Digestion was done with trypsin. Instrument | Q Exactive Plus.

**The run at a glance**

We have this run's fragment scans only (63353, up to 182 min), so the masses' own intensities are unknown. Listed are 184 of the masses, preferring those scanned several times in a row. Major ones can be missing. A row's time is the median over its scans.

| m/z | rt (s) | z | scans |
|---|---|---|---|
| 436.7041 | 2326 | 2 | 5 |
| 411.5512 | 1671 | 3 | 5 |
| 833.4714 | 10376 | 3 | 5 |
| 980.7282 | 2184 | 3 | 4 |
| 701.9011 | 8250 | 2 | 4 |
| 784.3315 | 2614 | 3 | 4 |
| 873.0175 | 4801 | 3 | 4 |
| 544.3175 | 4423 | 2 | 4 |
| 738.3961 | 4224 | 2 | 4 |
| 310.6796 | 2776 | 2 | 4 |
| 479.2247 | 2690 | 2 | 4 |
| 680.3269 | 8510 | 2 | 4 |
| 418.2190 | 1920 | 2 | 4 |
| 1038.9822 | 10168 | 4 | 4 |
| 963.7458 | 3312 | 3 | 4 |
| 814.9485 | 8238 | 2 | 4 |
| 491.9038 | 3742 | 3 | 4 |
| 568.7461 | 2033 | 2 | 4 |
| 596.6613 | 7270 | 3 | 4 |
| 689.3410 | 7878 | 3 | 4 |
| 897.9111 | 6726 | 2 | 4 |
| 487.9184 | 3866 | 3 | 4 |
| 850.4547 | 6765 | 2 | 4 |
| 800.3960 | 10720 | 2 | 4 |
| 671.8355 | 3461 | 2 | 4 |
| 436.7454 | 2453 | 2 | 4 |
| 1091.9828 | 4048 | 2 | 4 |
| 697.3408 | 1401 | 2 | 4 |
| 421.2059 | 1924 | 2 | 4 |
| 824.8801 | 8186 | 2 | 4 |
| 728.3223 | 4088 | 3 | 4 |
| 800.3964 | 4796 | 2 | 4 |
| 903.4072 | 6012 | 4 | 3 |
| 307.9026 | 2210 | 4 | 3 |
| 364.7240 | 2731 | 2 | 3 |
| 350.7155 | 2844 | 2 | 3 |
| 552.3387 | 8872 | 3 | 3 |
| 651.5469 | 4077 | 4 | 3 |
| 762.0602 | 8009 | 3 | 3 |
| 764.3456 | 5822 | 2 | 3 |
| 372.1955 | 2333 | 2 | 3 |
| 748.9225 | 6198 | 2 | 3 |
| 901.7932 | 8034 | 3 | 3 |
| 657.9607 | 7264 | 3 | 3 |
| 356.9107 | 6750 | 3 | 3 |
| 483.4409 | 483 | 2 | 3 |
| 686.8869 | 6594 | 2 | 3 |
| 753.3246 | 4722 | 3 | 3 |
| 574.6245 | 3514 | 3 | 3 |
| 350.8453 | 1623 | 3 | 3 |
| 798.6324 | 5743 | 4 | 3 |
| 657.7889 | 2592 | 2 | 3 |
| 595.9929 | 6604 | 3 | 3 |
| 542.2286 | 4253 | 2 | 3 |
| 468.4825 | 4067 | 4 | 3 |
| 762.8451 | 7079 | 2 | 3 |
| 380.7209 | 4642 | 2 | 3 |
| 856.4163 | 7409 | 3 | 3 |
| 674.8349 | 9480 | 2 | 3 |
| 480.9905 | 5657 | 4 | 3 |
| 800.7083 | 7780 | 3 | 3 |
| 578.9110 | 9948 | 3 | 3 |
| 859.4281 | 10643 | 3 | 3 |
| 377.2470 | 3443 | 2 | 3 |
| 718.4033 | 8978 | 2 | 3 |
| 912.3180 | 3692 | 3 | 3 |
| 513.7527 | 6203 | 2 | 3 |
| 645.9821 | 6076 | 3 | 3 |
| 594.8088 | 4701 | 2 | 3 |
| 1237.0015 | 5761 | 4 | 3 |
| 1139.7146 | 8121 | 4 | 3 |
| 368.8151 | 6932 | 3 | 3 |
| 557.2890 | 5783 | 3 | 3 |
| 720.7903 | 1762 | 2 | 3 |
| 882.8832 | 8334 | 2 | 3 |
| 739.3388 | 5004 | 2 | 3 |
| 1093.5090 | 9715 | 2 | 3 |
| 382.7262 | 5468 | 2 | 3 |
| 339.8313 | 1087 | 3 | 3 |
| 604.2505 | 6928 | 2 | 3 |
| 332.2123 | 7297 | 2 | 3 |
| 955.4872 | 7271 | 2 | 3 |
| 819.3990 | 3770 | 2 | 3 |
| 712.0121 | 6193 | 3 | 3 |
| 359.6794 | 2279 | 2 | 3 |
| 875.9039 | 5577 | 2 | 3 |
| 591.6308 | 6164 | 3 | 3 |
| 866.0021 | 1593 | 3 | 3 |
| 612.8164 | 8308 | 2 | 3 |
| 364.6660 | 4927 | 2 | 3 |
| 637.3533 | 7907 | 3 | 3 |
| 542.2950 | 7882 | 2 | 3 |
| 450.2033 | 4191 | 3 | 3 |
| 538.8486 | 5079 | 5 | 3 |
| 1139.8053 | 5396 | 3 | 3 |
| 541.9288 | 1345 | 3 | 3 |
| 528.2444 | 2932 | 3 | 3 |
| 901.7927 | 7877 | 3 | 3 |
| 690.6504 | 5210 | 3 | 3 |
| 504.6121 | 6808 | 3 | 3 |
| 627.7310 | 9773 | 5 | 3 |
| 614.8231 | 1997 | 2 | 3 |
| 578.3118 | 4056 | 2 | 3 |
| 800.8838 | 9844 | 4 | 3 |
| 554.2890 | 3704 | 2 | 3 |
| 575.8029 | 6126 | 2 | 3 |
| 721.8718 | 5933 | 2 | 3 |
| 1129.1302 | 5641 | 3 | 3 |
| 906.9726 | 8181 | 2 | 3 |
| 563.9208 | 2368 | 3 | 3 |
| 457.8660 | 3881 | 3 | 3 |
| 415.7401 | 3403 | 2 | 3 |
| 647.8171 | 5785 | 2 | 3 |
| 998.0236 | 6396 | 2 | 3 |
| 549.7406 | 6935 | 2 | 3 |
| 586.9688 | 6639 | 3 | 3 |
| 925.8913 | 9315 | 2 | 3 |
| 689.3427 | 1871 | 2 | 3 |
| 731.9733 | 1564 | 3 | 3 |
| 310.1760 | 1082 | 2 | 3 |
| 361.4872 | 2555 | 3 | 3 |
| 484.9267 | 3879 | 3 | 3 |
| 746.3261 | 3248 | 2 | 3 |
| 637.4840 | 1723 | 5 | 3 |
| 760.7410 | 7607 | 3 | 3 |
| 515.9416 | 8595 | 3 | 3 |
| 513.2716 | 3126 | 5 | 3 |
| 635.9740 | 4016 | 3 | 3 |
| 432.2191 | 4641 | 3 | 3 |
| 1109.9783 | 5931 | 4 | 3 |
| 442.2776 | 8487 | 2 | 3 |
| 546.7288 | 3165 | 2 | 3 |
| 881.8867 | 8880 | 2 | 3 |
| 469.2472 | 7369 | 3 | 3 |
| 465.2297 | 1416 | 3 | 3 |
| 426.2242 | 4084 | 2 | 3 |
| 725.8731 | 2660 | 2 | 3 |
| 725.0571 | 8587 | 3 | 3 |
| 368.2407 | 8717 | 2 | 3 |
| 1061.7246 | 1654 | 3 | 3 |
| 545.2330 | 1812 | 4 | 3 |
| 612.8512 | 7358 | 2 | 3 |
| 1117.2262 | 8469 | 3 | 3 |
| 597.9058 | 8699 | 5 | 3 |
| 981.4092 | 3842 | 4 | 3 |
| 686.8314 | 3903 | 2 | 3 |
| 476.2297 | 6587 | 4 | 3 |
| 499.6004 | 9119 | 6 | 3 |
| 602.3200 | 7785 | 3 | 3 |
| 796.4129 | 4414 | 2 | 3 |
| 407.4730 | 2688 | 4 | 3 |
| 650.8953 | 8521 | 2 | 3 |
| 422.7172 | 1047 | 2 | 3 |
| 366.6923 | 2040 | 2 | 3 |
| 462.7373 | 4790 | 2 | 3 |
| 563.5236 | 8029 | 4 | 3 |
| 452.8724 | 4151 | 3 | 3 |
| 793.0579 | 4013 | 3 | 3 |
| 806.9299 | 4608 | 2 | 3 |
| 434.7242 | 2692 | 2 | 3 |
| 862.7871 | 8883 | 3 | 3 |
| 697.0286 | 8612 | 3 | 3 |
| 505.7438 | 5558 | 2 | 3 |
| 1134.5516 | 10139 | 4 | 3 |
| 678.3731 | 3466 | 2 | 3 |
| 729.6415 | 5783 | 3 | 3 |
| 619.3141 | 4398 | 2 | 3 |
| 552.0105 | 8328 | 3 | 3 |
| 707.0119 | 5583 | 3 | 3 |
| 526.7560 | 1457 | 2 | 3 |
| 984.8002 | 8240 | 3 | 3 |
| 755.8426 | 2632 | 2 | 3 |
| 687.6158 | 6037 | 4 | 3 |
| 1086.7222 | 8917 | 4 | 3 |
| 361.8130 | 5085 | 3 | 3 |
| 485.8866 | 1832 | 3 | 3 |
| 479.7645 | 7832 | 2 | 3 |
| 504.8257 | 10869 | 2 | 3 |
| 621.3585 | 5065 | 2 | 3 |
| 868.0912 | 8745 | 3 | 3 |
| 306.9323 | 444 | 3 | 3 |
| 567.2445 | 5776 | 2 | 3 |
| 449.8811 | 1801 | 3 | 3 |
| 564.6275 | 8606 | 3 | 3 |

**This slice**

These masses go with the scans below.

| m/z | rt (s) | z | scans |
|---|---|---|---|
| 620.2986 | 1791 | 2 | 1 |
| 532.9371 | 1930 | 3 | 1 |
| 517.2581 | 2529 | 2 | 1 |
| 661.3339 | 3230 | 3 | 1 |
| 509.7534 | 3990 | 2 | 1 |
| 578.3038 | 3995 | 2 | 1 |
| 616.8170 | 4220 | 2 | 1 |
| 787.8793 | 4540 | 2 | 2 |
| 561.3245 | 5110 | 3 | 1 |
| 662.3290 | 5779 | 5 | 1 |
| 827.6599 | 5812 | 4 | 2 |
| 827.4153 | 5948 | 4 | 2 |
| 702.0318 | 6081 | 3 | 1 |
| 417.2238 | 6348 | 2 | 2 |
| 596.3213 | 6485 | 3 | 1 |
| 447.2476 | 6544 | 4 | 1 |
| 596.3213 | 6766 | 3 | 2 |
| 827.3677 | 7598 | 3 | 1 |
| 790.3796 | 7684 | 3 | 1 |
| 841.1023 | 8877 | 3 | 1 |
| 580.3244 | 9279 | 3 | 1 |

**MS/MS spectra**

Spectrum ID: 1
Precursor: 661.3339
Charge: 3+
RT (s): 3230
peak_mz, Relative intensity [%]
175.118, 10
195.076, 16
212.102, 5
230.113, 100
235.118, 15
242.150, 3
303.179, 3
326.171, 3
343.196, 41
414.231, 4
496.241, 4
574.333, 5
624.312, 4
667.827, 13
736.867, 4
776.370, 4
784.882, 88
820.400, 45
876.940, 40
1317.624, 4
Plausible peptides:
* TQLAPHSEQMRESLAQR: confident
Assignments: 230.113 b2 | 784.882 y13 2+ | 820.400 y14 2+ | 343.196 b3 | 876.940 y15 2+ | 235.118 internal PH | 667.827 y11 2+ | 175.118 y1 | 574.333 y5 | 212.102 b2-H2O | 776.370 y13-NH3 2+ | 1317.624 y11-NH3 | 624.312 y10 2+ | 414.231 b4 | 326.171 b3-NH3 | 303.179 y2 | 242.150 internal QL

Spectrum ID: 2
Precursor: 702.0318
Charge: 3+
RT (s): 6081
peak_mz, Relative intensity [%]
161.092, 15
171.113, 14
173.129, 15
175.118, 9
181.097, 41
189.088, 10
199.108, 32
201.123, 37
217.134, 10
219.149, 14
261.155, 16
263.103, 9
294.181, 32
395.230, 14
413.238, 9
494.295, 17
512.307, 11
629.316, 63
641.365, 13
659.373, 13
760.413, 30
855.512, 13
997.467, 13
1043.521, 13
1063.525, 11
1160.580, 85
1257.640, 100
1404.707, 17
Plausible peptides:
* STPTLTVFPPSSEELKENK: probable
Assignments: 1257.640 y11 | 1160.580 y10 | 629.316 y11 2+ | 181.097 internal TP-H2O | 201.123 internal TV | 199.108 internal TP | 760.413 y6 | 1404.707 y12 | 261.155 y2 | 161.092 a2 | 173.129 internal TV-CO | 171.113 internal TP-CO | 659.373 internal PTLTVF | 512.307 internal PTLTV | 1063.525 y9 | 189.088 b2 | 413.238 internal TPTL

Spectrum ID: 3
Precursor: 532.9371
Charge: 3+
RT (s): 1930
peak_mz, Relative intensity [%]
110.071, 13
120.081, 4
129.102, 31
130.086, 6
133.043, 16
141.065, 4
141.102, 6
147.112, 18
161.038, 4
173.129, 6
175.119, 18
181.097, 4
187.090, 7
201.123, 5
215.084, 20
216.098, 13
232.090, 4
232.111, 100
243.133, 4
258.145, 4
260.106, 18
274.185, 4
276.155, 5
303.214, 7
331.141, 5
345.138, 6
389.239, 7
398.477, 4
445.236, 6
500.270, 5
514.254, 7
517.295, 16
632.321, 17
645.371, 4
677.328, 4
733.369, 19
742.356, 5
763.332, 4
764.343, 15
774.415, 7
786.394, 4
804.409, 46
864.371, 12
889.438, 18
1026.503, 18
Plausible peptides:
* ISQEIHDENVEKR: confident
Assignments: 733.369 y12-H2O 2+ | 1026.503 y8 | 889.438 y7 | 175.119 y1 | 110.071 imm(H) | 774.415 y6 | 303.214 y2 | 173.129 a2 | 345.138 internal SQE | 742.356 y12 2+ | 201.123 b2 | 645.371 y5

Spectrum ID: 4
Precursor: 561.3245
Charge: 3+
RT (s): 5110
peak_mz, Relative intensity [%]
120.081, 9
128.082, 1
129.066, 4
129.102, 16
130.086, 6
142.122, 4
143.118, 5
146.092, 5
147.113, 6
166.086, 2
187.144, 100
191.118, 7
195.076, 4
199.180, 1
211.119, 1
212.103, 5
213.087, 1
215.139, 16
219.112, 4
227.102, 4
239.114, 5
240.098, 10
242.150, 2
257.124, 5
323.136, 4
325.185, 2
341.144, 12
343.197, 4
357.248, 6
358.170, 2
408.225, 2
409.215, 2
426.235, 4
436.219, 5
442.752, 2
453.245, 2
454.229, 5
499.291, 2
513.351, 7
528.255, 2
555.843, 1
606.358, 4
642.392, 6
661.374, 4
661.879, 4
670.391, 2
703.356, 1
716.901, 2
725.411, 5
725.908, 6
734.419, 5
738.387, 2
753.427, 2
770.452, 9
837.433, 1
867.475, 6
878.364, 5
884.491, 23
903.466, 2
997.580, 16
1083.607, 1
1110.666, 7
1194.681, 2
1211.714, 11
Plausible peptides:
* TLQQTLLNQERPIK: confident
Assignments: 187.144 a2 | 884.491 y7 | 129.102 y1-H2O | 997.580 y8 | 215.139 b2 | 1211.714 y10 | 770.452 y6 | 1110.666 y9 | 513.351 y4 | 130.086 y1-NH3 | 725.908 y12-NH3 2+ | 642.392 y5 | 147.113 y1 | 867.475 y7-NH3 | 357.248 y3 | 454.229 b4-NH3 | 734.419 y12 2+ | 257.124 internal QQ | 725.411 y12-H2O 2+ | 661.879 y11-NH3 2+ | 606.358 y10 2+ | 661.374 y11-H2O 2+ | 343.197 b3 | 753.427 y6-NH3 | 499.291 y8 2+ | 325.185 b3-H2O | 442.752 y7 2+ | 670.391 y11 2+ | 453.245 b4-H2O | 358.170 internal QQT | 1194.681 y10-NH3 | 242.150 internal LQ | 528.255 internal NQER | 555.843 y9 2+

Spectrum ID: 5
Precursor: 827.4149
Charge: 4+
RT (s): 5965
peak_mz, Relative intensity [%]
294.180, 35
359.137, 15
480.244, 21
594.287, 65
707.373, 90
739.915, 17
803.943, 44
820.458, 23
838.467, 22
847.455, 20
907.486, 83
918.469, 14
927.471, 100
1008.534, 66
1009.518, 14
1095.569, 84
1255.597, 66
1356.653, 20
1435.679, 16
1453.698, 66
Plausible peptides:
* KGHVLFRPTVSQQQSC[Carbamidomethyl]PTC[Carbamidomethyl]STSLLNGEFK: confident
Assignments: 927.471 b16 2+ | 707.373 y6 | 1095.569 y10 | 907.486 y8 | 1008.534 y9 | 1255.597 y11 | 1453.698 y13 | 594.287 y5 | 803.943 b14 2+ | 294.180 y2 | 820.458 y7 | 480.244 y4 | 847.455 b15 2+ | 1356.653 y12 | 739.915 b13 2+ | 1435.679 y13-H2O | 359.137 internal C[Carbamidomethyl]PT | 918.469 b16-H2O 2+

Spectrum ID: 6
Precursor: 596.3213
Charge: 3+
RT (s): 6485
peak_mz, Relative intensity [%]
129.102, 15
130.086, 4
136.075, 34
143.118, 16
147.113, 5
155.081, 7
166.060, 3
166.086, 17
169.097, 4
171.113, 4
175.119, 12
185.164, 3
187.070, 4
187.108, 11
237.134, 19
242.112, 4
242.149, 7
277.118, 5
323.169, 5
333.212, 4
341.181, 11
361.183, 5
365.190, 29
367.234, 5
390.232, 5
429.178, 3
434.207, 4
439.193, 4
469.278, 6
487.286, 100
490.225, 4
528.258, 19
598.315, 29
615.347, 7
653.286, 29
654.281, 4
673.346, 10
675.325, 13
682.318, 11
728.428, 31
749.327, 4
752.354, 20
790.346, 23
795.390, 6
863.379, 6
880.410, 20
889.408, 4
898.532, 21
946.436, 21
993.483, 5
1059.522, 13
Plausible peptides:
* VHQYFN[Deamidated]VGLIQPGSVK: confident
Assignments: 487.286 y5 | 136.075 imm(Y) | 728.428 y7 | 598.315 y6-NH3 | 365.190 b3 | 790.346 b6 | 898.532 y9 | 946.436 b8 | 528.258 b4 | 237.134 b2 | 143.118 internal GL-CO | 129.102 y1-H2O | 1059.522 b9 | 675.325 b5 | 341.181 internal PGSV | 187.108 y4-NH3 2+ | 242.149 internal IQ | 155.081 internal PG | 615.347 y6 | 469.278 y5-H2O | 147.113 y1 | 390.232 y4 | 889.408 b7 | 242.112 internal PGS | 130.086 y1-NH3 | 439.193 internal QYF | 171.113 internal GL | 333.212 y3

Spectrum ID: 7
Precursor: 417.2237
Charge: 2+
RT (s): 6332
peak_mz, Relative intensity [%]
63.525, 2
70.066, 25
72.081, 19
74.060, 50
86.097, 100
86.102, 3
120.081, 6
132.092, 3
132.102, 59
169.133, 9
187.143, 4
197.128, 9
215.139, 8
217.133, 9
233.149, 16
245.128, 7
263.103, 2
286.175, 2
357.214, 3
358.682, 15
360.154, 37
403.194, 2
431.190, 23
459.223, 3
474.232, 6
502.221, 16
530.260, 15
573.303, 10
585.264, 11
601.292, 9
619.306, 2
Plausible peptides:
* VPFDAATL: confident
Assignments: 86.097 imm(L/I) | 132.102 y1 | 74.060 imm(T) | 360.154 internal PFD | 70.066 imm(P) | 431.190 internal PFDA | 72.081 imm(V) | 233.149 y2 | 530.260 b5 | 573.303 a6 | 169.133 a2 | 217.133 internal PF-CO | 601.292 b6 | 197.128 b2 | 215.139 y2-H2O | 245.128 internal PF | 120.081 imm(F) | 459.223 b4 | 357.214 y4-H2O | 286.175 y3-H2O | 619.306 y6-H2O | 263.103 internal FD

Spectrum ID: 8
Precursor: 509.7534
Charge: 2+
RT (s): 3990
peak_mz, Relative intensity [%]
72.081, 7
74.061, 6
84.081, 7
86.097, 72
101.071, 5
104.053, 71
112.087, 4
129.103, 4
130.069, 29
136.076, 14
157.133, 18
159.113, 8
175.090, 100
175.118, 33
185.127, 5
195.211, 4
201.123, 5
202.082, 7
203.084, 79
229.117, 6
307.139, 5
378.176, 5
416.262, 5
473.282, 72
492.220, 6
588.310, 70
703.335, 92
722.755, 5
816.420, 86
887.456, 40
Plausible peptides:
* MALDN[Deamidated]GGLAR: confident
Assignments: 175.090 a2 | 703.335 y7 | 816.420 y8 | 203.084 b2 | 473.282 y5 | 86.097 imm(L/I) | 104.053 imm(M) | 588.310 y6 | 887.456 y9 | 175.118 y1 | 157.133 internal AL-CO | 229.117 internal LD | 416.262 y4 | 185.127 internal AL | 201.123 internal LD-CO | 112.087 imm(R-NH3)

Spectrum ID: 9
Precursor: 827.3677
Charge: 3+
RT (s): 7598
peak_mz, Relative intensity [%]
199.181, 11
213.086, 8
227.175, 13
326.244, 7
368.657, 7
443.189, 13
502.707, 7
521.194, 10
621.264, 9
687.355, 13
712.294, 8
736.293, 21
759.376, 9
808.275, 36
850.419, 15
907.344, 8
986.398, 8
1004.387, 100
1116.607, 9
Plausible peptides:
* MSVQLEASPDFTAVPVGDDHDSY: possible
Assignments: 1004.387 y9 | 808.275 y7 | 521.194 y4 | 621.264 internal PVGDDH | 759.376 b7 | 986.398 y9-H2O | 907.344 y8 | 213.086 internal PD | 502.707 y9 2+

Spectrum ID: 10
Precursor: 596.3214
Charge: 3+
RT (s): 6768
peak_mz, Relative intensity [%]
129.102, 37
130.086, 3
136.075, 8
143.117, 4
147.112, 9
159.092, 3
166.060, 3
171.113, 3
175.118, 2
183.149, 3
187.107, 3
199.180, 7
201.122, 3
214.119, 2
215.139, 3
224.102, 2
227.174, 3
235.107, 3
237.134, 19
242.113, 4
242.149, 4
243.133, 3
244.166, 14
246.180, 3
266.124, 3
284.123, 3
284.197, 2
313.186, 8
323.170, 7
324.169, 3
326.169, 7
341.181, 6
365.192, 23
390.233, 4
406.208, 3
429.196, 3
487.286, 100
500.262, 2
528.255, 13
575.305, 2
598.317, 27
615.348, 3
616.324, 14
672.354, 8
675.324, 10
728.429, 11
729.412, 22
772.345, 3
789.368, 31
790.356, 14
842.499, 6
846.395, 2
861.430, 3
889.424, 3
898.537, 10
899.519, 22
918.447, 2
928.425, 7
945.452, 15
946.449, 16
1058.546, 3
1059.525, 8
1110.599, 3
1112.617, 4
The same precursor as scan 6, but 5 min later. A modification may sit on another residue here, which would move the fragments between the two sites. Shared peaks include that scan's b2, b3, b4, b5, y1, y4 and y5.
Plausible peptides:
* VHQYFNVGLIQ[Deamidated]PGSVK: likely
* VHQYFN[Deamidated]VGLIQPGSVK: unlikely
Assignments (top candidate): 487.286 y5 | 129.102 y1-H2O | 789.368 b6 | 598.317 y6-H2O | 365.192 b3 | 729.412 y7 | 899.519 y9 | 237.134 b2 | 946.449 b8 iso1 | 945.452 b8 | 616.324 y6 | 528.255 b4 | 675.324 b5 | 147.112 y1 | 136.075 imm(Y) | 928.425 b8-NH3 | 199.180 internal LI-CO | 842.499 y8 | 341.181 internal PGSV | 390.233 y4 | 143.117 internal GL-CO | 1112.617 y11 | 242.113 internal PGS | 772.345 b6-NH3 | 284.123 internal Q[Deamidated]PG | 215.139 internal IQ[Deamidated]-CO | 130.086 y1-NH3 | 243.133 internal IQ[Deamidated] | 246.180 y2 | 266.124 internal HQ | 171.113 internal GL | 187.107 y4-NH3 2+ | 1058.546 b9 | 227.174 internal LI | 214.119 internal NV | 500.262 a4 | 284.197 internal GLI | 224.102 internal PGS-H2O

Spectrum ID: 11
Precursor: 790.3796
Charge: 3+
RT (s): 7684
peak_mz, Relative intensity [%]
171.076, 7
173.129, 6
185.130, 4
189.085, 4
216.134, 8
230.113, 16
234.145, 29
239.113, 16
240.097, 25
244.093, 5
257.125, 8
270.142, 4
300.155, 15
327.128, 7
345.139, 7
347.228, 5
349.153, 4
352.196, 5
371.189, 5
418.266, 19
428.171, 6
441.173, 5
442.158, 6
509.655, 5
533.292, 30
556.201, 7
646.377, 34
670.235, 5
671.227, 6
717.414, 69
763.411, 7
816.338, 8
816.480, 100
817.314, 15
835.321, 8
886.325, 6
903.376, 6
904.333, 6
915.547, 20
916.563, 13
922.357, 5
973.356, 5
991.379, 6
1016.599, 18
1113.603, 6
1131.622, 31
Plausible peptides: no reliable match

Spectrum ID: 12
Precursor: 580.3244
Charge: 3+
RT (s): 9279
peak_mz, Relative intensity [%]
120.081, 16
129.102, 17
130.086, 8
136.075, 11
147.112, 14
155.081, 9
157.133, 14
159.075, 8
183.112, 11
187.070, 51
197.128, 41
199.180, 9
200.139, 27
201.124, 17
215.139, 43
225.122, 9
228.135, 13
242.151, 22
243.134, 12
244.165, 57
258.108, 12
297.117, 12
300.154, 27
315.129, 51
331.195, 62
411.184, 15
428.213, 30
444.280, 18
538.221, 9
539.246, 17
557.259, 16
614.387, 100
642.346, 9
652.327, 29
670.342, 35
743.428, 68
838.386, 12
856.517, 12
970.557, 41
Plausible peptides:
* EIGEQIVNIEGLLSPK: confident
Assignments: 614.387 y6 | 743.428 y7 | 331.195 y3 | 244.165 y2 | 315.129 internal GEQ | 187.070 internal GE | 215.139 a2 | 970.557 y9 | 670.342 b6 | 428.213 internal IGEQ | 652.327 b6-H2O | 300.154 b3 | 200.139 internal NI-CO | 242.151 internal QI | 444.280 y4 | 201.124 internal LS | 539.246 b5-H2O | 129.102 y1-H2O | 557.259 b5 | 411.184 b4-H2O | 147.112 y1 | 228.135 internal NI | 258.108 internal EQ | 297.117 internal GEQ-H2O | 243.134 b2 | 856.517 y8 | 183.112 internal LS-H2O | 642.346 a6 | 225.122 b2-H2O | 159.075 internal GE-CO | 130.086 y1-NH3

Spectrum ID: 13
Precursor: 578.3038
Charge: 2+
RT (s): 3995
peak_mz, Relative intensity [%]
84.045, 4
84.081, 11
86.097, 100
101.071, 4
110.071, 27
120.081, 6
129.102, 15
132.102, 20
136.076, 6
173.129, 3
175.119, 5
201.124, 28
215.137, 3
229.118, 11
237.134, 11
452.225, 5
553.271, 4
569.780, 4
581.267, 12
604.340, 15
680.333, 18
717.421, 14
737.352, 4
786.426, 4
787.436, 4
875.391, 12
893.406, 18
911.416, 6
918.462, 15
Plausible peptides:
* VESQHVGSSIL: confident
Assignments: 86.097 imm(L/I) | 201.124 a2 | 110.071 imm(H) | 132.102 y1 | 680.333 b6 | 893.406 b9-H2O | 581.267 b5 | 237.134 internal HV | 229.118 b2 | 911.416 b9 | 452.225 internal SQHV | 553.271 a5 | 84.045 imm(E-H2O) | 569.780 precursor-NH3 2+ | 737.352 b7 | 101.071 imm(Q)

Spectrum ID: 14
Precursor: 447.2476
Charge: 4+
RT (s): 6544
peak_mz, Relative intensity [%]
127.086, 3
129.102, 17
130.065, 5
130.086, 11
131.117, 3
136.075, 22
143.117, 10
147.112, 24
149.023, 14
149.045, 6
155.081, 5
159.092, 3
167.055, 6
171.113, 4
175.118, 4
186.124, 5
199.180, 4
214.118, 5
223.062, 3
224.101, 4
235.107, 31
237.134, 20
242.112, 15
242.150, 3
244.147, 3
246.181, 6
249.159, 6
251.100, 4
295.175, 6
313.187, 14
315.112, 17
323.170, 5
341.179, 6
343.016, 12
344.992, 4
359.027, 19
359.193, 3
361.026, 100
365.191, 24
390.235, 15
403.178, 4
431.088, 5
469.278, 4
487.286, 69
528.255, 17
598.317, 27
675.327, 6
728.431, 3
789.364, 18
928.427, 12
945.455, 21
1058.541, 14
Relative to scan 6, this peptide measures about 0.98 Da lighter. Recurring here: scan 6's b2, b3, b4, b5, y1, y4, y5 and y7. Moved by the same mass: scan 6's b6 to 789.364, b8 to 945.455, b9 to 1058.541.
Plausible peptides:
* VHQYFNVGLIQPGSVK: confident
Assignments: 487.286 y5 | 598.317 y6-NH3 | 365.191 b3 | 147.112 y1 | 136.075 imm(Y) | 945.455 b8 | 237.134 b2 | 789.364 b6 | 528.255 b4 | 129.102 y1-H2O | 242.112 internal PGS | 390.235 y4 | 1058.541 b9 | 928.427 b8-NH3 | 130.086 y1-NH3 | 143.117 internal GL-CO | 246.181 y2 | 341.179 internal PGSV | 675.327 b5 | 155.081 internal PG | 186.124 internal NV-CO | 214.118 internal NV | 171.113 internal GL | 224.101 internal PGS-H2O | 469.278 y5-H2O | 728.431 y7 | 242.150 internal IQ | 127.086 internal PG-CO | 244.147 y5 2+

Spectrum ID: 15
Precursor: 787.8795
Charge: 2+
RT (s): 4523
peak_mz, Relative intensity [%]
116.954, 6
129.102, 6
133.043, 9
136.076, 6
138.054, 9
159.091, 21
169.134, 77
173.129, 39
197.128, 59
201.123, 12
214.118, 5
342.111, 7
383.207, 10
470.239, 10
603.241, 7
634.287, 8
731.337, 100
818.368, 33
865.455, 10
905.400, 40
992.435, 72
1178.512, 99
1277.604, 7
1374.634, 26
Plausible peptides:
* TVPVWSSSPPTC[Carbamidomethyl]EK: confident
Assignments: 731.337 y6 | 1178.512 y10 | 169.134 internal VP-CO | 992.435 y9 | 197.128 internal VP | 905.400 y8 | 173.129 a2 | 818.368 y7 | 1374.634 y12 | 159.091 imm(W) | 201.123 b2 | 470.239 internal PVWS | 383.207 internal PVW | 133.043 imm(C(cam)) | 634.287 y5 | 129.102 y1-H2O

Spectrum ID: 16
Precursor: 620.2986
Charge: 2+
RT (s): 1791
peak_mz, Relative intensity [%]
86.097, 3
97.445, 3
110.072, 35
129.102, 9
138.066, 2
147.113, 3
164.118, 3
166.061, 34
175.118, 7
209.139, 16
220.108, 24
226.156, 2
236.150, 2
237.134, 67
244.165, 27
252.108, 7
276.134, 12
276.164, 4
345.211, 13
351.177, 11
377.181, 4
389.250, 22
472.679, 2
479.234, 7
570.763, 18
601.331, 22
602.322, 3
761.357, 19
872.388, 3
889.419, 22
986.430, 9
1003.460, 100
Plausible peptides:
* VHNQC[Carbamidomethyl]PDITR: confident
Assignments: 1003.460 y8 | 237.134 b2 | 110.072 imm(H) | 601.331 y5 | 889.419 y7 | 389.250 y3 | 761.357 y6 | 570.763 y9 2+ | 209.139 a2 | 351.177 b3 | 986.430 y8-NH3 | 479.234 b4 | 175.118 y1 | 252.108 internal HN | 276.164 y2 | 86.097 imm(L/I) | 872.388 y7-NH3

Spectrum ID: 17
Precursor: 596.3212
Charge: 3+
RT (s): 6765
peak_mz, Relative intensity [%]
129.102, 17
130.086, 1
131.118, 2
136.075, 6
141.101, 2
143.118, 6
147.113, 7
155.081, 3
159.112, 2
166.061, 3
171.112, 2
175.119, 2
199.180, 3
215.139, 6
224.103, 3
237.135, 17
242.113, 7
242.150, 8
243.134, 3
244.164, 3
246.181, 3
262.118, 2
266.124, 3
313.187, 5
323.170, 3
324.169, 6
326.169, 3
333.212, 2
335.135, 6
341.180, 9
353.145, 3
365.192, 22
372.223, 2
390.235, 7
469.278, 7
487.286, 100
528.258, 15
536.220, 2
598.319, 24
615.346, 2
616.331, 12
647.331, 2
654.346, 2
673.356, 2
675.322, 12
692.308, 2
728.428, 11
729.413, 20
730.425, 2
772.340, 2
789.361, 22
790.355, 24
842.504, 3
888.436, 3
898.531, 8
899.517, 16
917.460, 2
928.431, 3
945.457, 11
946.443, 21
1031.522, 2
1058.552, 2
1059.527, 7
Same precursor as scan 6, but 5 min later. A modification may sit on another residue here, which would move the fragments between the two sites. The peaks in common include scan 6's b2, b3, b4, b5, y1, y3, y4 and y5.
Plausible peptides:
* VHQYFNVGLIQ[Deamidated]PGSVK: probable
* VHQYFN[Deamidated]VGLIQPGSVK: unlikely
Assignments (top candidate): 487.286 y5 | 598.319 y6-H2O | 365.192 b3 | 789.361 b6 | 729.413 y7 | 237.135 b2 | 129.102 y1-H2O | 899.517 y9 | 528.258 b4 | 616.331 y6 | 675.322 b5 | 945.457 b8 | 341.180 internal PGSV | 390.235 y4 | 469.278 y5-H2O | 242.113 internal PGS | 147.113 y1 | 136.075 imm(Y) | 143.118 internal GL-CO | 215.139 internal IQ[Deamidated]-CO | 243.134 internal IQ[Deamidated] | 266.124 internal HQ | 246.181 y2 | 224.103 internal PGS-H2O | 928.431 b8-NH3 | 155.081 internal PG | 888.436 b7 | 842.504 y8 | 1058.552 b9 | 772.340 b6-NH3 | 262.118 internal FN | 333.212 y3 | 647.331 a5 | 917.460 a8 | 372.223 y4-H2O | 171.112 internal GL | 130.086 y1-NH3

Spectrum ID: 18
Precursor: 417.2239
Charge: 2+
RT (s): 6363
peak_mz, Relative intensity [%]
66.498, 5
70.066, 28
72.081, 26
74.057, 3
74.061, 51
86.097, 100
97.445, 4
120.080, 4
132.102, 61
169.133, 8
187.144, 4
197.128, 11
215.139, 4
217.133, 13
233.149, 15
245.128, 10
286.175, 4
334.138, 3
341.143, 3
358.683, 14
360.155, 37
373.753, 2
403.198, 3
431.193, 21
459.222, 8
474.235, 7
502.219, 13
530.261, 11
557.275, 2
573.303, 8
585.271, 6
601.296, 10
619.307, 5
Same precursor as scan 7. The peaks in common include that scan's b2, b4, b5, b6, y1 and y2.
Plausible peptides:
* VPFDAATL: confident
Assignments: 86.097 imm(L/I) | 132.102 y1 | 74.061 imm(T) | 360.155 internal PFD | 70.066 imm(P) | 72.081 imm(V) | 431.193 internal PFDA | 233.149 y2 | 217.133 internal PF-CO | 530.261 b5 | 197.128 b2 | 245.128 internal PF | 601.296 b6 | 459.222 b4 | 573.303 a6 | 169.133 a2 | 619.307 y6-H2O | 215.139 y2-H2O | 120.080 imm(F) | 286.175 y3-H2O | 334.138 internal FDA

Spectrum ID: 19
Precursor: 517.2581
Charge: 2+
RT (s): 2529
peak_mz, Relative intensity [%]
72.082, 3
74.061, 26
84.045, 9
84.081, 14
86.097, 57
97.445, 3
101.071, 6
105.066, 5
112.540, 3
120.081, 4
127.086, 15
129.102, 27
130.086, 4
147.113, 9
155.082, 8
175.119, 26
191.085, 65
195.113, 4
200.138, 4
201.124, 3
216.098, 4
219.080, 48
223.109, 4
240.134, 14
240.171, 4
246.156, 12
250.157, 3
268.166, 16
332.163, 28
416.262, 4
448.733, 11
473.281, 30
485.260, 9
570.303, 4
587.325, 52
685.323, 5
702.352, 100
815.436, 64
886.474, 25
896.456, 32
Compared with scan 8, the neutral mass is about 15.01 Da heavier. Shared peaks include that scan's y1, y4 and y5.
Plausible peptides:
* M[Oxidation]ALDNGGLAR: confident
Assignments: 702.352 y7 | 191.085 a2 | 815.436 y8 | 86.097 imm(L/I) | 587.325 y6 | 219.080 b2 | 473.281 y5 | 332.163 b3 | 175.119 y1 | 886.474 y9 | 268.166 b3-CH4SO | 246.156 y2 | 485.260 precursor-CH4SO 2+ | 155.082 b2-CH4SO | 685.323 y7-NH3 | 416.262 y4 | 570.303 y6-NH3

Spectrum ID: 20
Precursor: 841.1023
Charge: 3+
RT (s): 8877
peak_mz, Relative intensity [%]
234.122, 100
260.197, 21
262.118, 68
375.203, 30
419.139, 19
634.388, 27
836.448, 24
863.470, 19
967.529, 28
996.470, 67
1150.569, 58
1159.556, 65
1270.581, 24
Plausible peptides:
* NFIIQHTIGPIQYC[Carbamidomethyl]SDNFLLK: probable
Assignments: 234.122 a2 | 262.118 b2 | 996.470 y8 | 1159.556 y9 | 375.203 b3 | 967.529 b8 | 634.388 y5 | 1270.581 y10-NH3 | 836.448 y7 | 260.197 y2

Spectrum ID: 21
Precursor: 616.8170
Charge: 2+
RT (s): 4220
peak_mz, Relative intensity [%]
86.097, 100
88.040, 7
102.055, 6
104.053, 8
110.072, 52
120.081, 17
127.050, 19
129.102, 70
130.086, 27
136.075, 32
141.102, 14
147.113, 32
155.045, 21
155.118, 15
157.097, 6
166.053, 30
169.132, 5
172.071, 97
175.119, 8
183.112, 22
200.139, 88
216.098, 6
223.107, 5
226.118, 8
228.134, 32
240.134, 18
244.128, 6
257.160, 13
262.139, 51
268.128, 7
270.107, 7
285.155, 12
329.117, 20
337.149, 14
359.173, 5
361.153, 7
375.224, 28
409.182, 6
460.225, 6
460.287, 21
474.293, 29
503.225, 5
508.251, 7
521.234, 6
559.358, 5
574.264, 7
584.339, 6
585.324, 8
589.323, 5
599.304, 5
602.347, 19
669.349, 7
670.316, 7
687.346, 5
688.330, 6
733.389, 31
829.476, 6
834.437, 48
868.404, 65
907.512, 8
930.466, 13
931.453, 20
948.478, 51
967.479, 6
Plausible peptides:
* GNLNTMQVIDK: confident
Assignments: 86.097 imm(L/I) | 172.071 b2 | 200.139 internal NL-CO | 129.102 y1-H2O | 262.139 y2 | 948.478 y8 | 834.437 y7 | 147.113 y1 | 228.134 internal NL | 733.389 y6 | 474.293 y4 | 375.224 y3 | 130.086 y1-NH3 | 155.045 b2-NH3 | 931.453 y8-NH3 | 602.347 y5 | 257.160 a3 | 930.466 y8-H2O | 285.155 b3 | 585.324 y5-NH3 | 104.053 imm(M) | 361.153 internal TMQ | 88.040 imm(D) | 268.128 b3-NH3 | 584.339 y5-H2O | 216.098 internal NT | 244.128 y2-H2O | 359.173 internal MQV

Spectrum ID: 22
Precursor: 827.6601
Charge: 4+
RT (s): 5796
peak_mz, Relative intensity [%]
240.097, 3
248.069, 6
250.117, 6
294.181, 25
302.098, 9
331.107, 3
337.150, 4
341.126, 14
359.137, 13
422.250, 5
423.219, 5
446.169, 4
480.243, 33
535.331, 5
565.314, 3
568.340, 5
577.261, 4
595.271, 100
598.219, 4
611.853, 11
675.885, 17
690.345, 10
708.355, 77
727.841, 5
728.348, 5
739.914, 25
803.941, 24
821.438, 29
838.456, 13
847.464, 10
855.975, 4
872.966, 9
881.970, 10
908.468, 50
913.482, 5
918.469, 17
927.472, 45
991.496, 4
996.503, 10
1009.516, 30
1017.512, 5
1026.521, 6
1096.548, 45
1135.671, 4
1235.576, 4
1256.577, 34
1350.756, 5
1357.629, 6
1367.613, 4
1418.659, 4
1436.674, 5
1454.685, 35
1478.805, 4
Against scan 5, the neutral mass is about 0.98 Da heavier. Recurring here: that scan's b13 2+, b14 2+, b15 2+, b16 2+, y2 and y4. Shifted by that mass: scan 5's y5 to 595.271, y6 to 708.355, y7 to 821.438, y8 to 908.468, y9 to 1009.516.
Plausible peptides:
* KGHVLFRPTVSQQQSC[Carbamidomethyl]PTC[Carbamidomethyl]STSLLN[Deamidated]GEFK: confident
Assignments: 595.271 y5 | 708.355 y6 | 908.468 y8 | 1096.548 y10 | 927.472 b16 2+ | 1454.685 y13 | 1256.577 y11 | 480.243 y4 | 1009.516 y9 | 821.438 y7 | 739.914 b13 2+ | 294.181 y2 | 803.941 b14 2+ | 918.469 b16-H2O 2+ | 675.885 b12 2+ | 341.126 internal C[Carbamidomethyl]PT-H2O | 838.456 b15-H2O 2+ | 359.137 internal C[Carbamidomethyl]PT | 611.853 b11 2+ | 847.464 b15 2+ | 690.345 y6-H2O | 302.098 internal N[Deamidated]GE | 248.069 internal SC[Carbamidomethyl] | 1026.521 b18 2+ | 1357.629 y12 | 568.340 b10 2+ | 728.348 y13 2+ iso1 | 1350.756 b12 | 422.250 b4 | 423.219 y3 | 727.841 y13 2+ | 1436.674 y13-H2O | 1017.512 b18-H2O 2+ | 535.331 b5 | 1478.805 b13 | 991.496 y9-H2O | 1235.576 y22 2+ | 1135.671 b10 | 446.169 internal SC[Carbamidomethyl]PT | 577.261 y5-H2O | 565.314 b15 3+

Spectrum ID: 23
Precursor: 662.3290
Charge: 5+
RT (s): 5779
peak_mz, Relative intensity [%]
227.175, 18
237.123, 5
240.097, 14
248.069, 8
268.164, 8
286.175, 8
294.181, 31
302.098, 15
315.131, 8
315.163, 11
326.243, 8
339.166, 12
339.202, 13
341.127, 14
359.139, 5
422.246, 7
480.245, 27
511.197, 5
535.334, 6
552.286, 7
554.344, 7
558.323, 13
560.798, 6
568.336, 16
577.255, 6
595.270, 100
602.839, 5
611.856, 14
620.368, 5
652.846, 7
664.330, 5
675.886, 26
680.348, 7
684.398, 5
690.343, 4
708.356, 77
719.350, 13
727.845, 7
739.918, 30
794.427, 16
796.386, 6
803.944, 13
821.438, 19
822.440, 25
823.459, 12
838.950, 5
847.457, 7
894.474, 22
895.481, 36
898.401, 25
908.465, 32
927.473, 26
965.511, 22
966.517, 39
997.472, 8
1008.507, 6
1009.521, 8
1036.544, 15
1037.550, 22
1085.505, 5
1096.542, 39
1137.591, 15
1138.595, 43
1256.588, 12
The same neutral mass as scan 22, at another charge and at about the same time. The peaks in common include scan 22's y5, y6, y7, y8, y9, y10, y11 and y13 2+.
Plausible peptides:
* KGHVLFRPTVSQQQSC[Carbamidomethyl]PTC[Carbamidomethyl]STSLLN[Deamidated]GEFK: confident
Assignments: 595.270 y5 | 708.356 y6 | 1096.542 y10 | 908.465 y8 | 294.181 y2 | 739.918 b13 2+ | 480.245 y4 | 675.886 b12 2+ | 927.473 b16 2+ | 821.438 y7 | 227.175 internal LL | 568.336 b10 2+ | 302.098 internal N[Deamidated]GE | 341.127 internal C[Carbamidomethyl]PT-H2O | 611.856 b11 2+ | 803.944 b14 2+ | 1256.588 y11 | 248.069 internal SC[Carbamidomethyl] | 1009.521 y9 | 727.845 y13 2+ | 422.246 b4 | 847.457 b15 2+ | 577.255 y5-H2O | 535.334 b5 | 359.139 internal C[Carbamidomethyl]PT | 838.950 b15-NH3 2+ | 690.343 y6-H2O

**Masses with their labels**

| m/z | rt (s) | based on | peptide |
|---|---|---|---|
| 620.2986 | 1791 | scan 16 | VHNQC[Carbamidomethyl]PDITR |
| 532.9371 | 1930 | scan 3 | ISQEIHDENVEKR |
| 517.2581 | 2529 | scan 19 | M[Oxidation]ALDNGGLAR |
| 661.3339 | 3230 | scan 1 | TQLAPHSEQMRESLAQR |
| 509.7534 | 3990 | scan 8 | MALDN[Deamidated]GGLAR |
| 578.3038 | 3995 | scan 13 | VESQHVGSSIL |
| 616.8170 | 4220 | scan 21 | GNLNTMQVIDK |
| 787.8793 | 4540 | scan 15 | TVPVWSSSPPTC[Carbamidomethyl]EK |
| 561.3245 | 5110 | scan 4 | TLQQTLLNQERPIK |
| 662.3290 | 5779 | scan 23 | KGHVLFRPTVSQQQSC[Carbamidomethyl]PTC[Carbamidomethyl]STSLLN[Deamidated]GEFK |
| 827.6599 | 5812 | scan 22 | KGHVLFRPTVSQQQSC[Carbamidomethyl]PTC[Carbamidomethyl]STSLLN[Deamidated]GEFK |
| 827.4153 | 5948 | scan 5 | KGHVLFRPTVSQQQSC[Carbamidomethyl]PTC[Carbamidomethyl]STSLLNGEFK |
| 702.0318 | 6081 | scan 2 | STPTLTVFPPSSEELKENK |
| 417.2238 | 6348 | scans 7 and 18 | VPFDAATL |
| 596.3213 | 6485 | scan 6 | VHQYFN[Deamidated]VGLIQPGSVK |
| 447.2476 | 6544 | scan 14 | VHQYFNVGLIQPGSVK |
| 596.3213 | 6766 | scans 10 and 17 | VHQYFNVGLIQ[Deamidated]PGSVK (site uncertain) |
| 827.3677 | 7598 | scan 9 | MSVQLEASPDFTAVPVGDDHDSY (uncertain) |
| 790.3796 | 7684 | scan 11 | not assigned |
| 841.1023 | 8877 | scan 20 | NFIIQHTIGPIQYC[Carbamidomethyl]SDNFLLK |
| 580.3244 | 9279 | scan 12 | EIGEQIVNIEGLLSPK |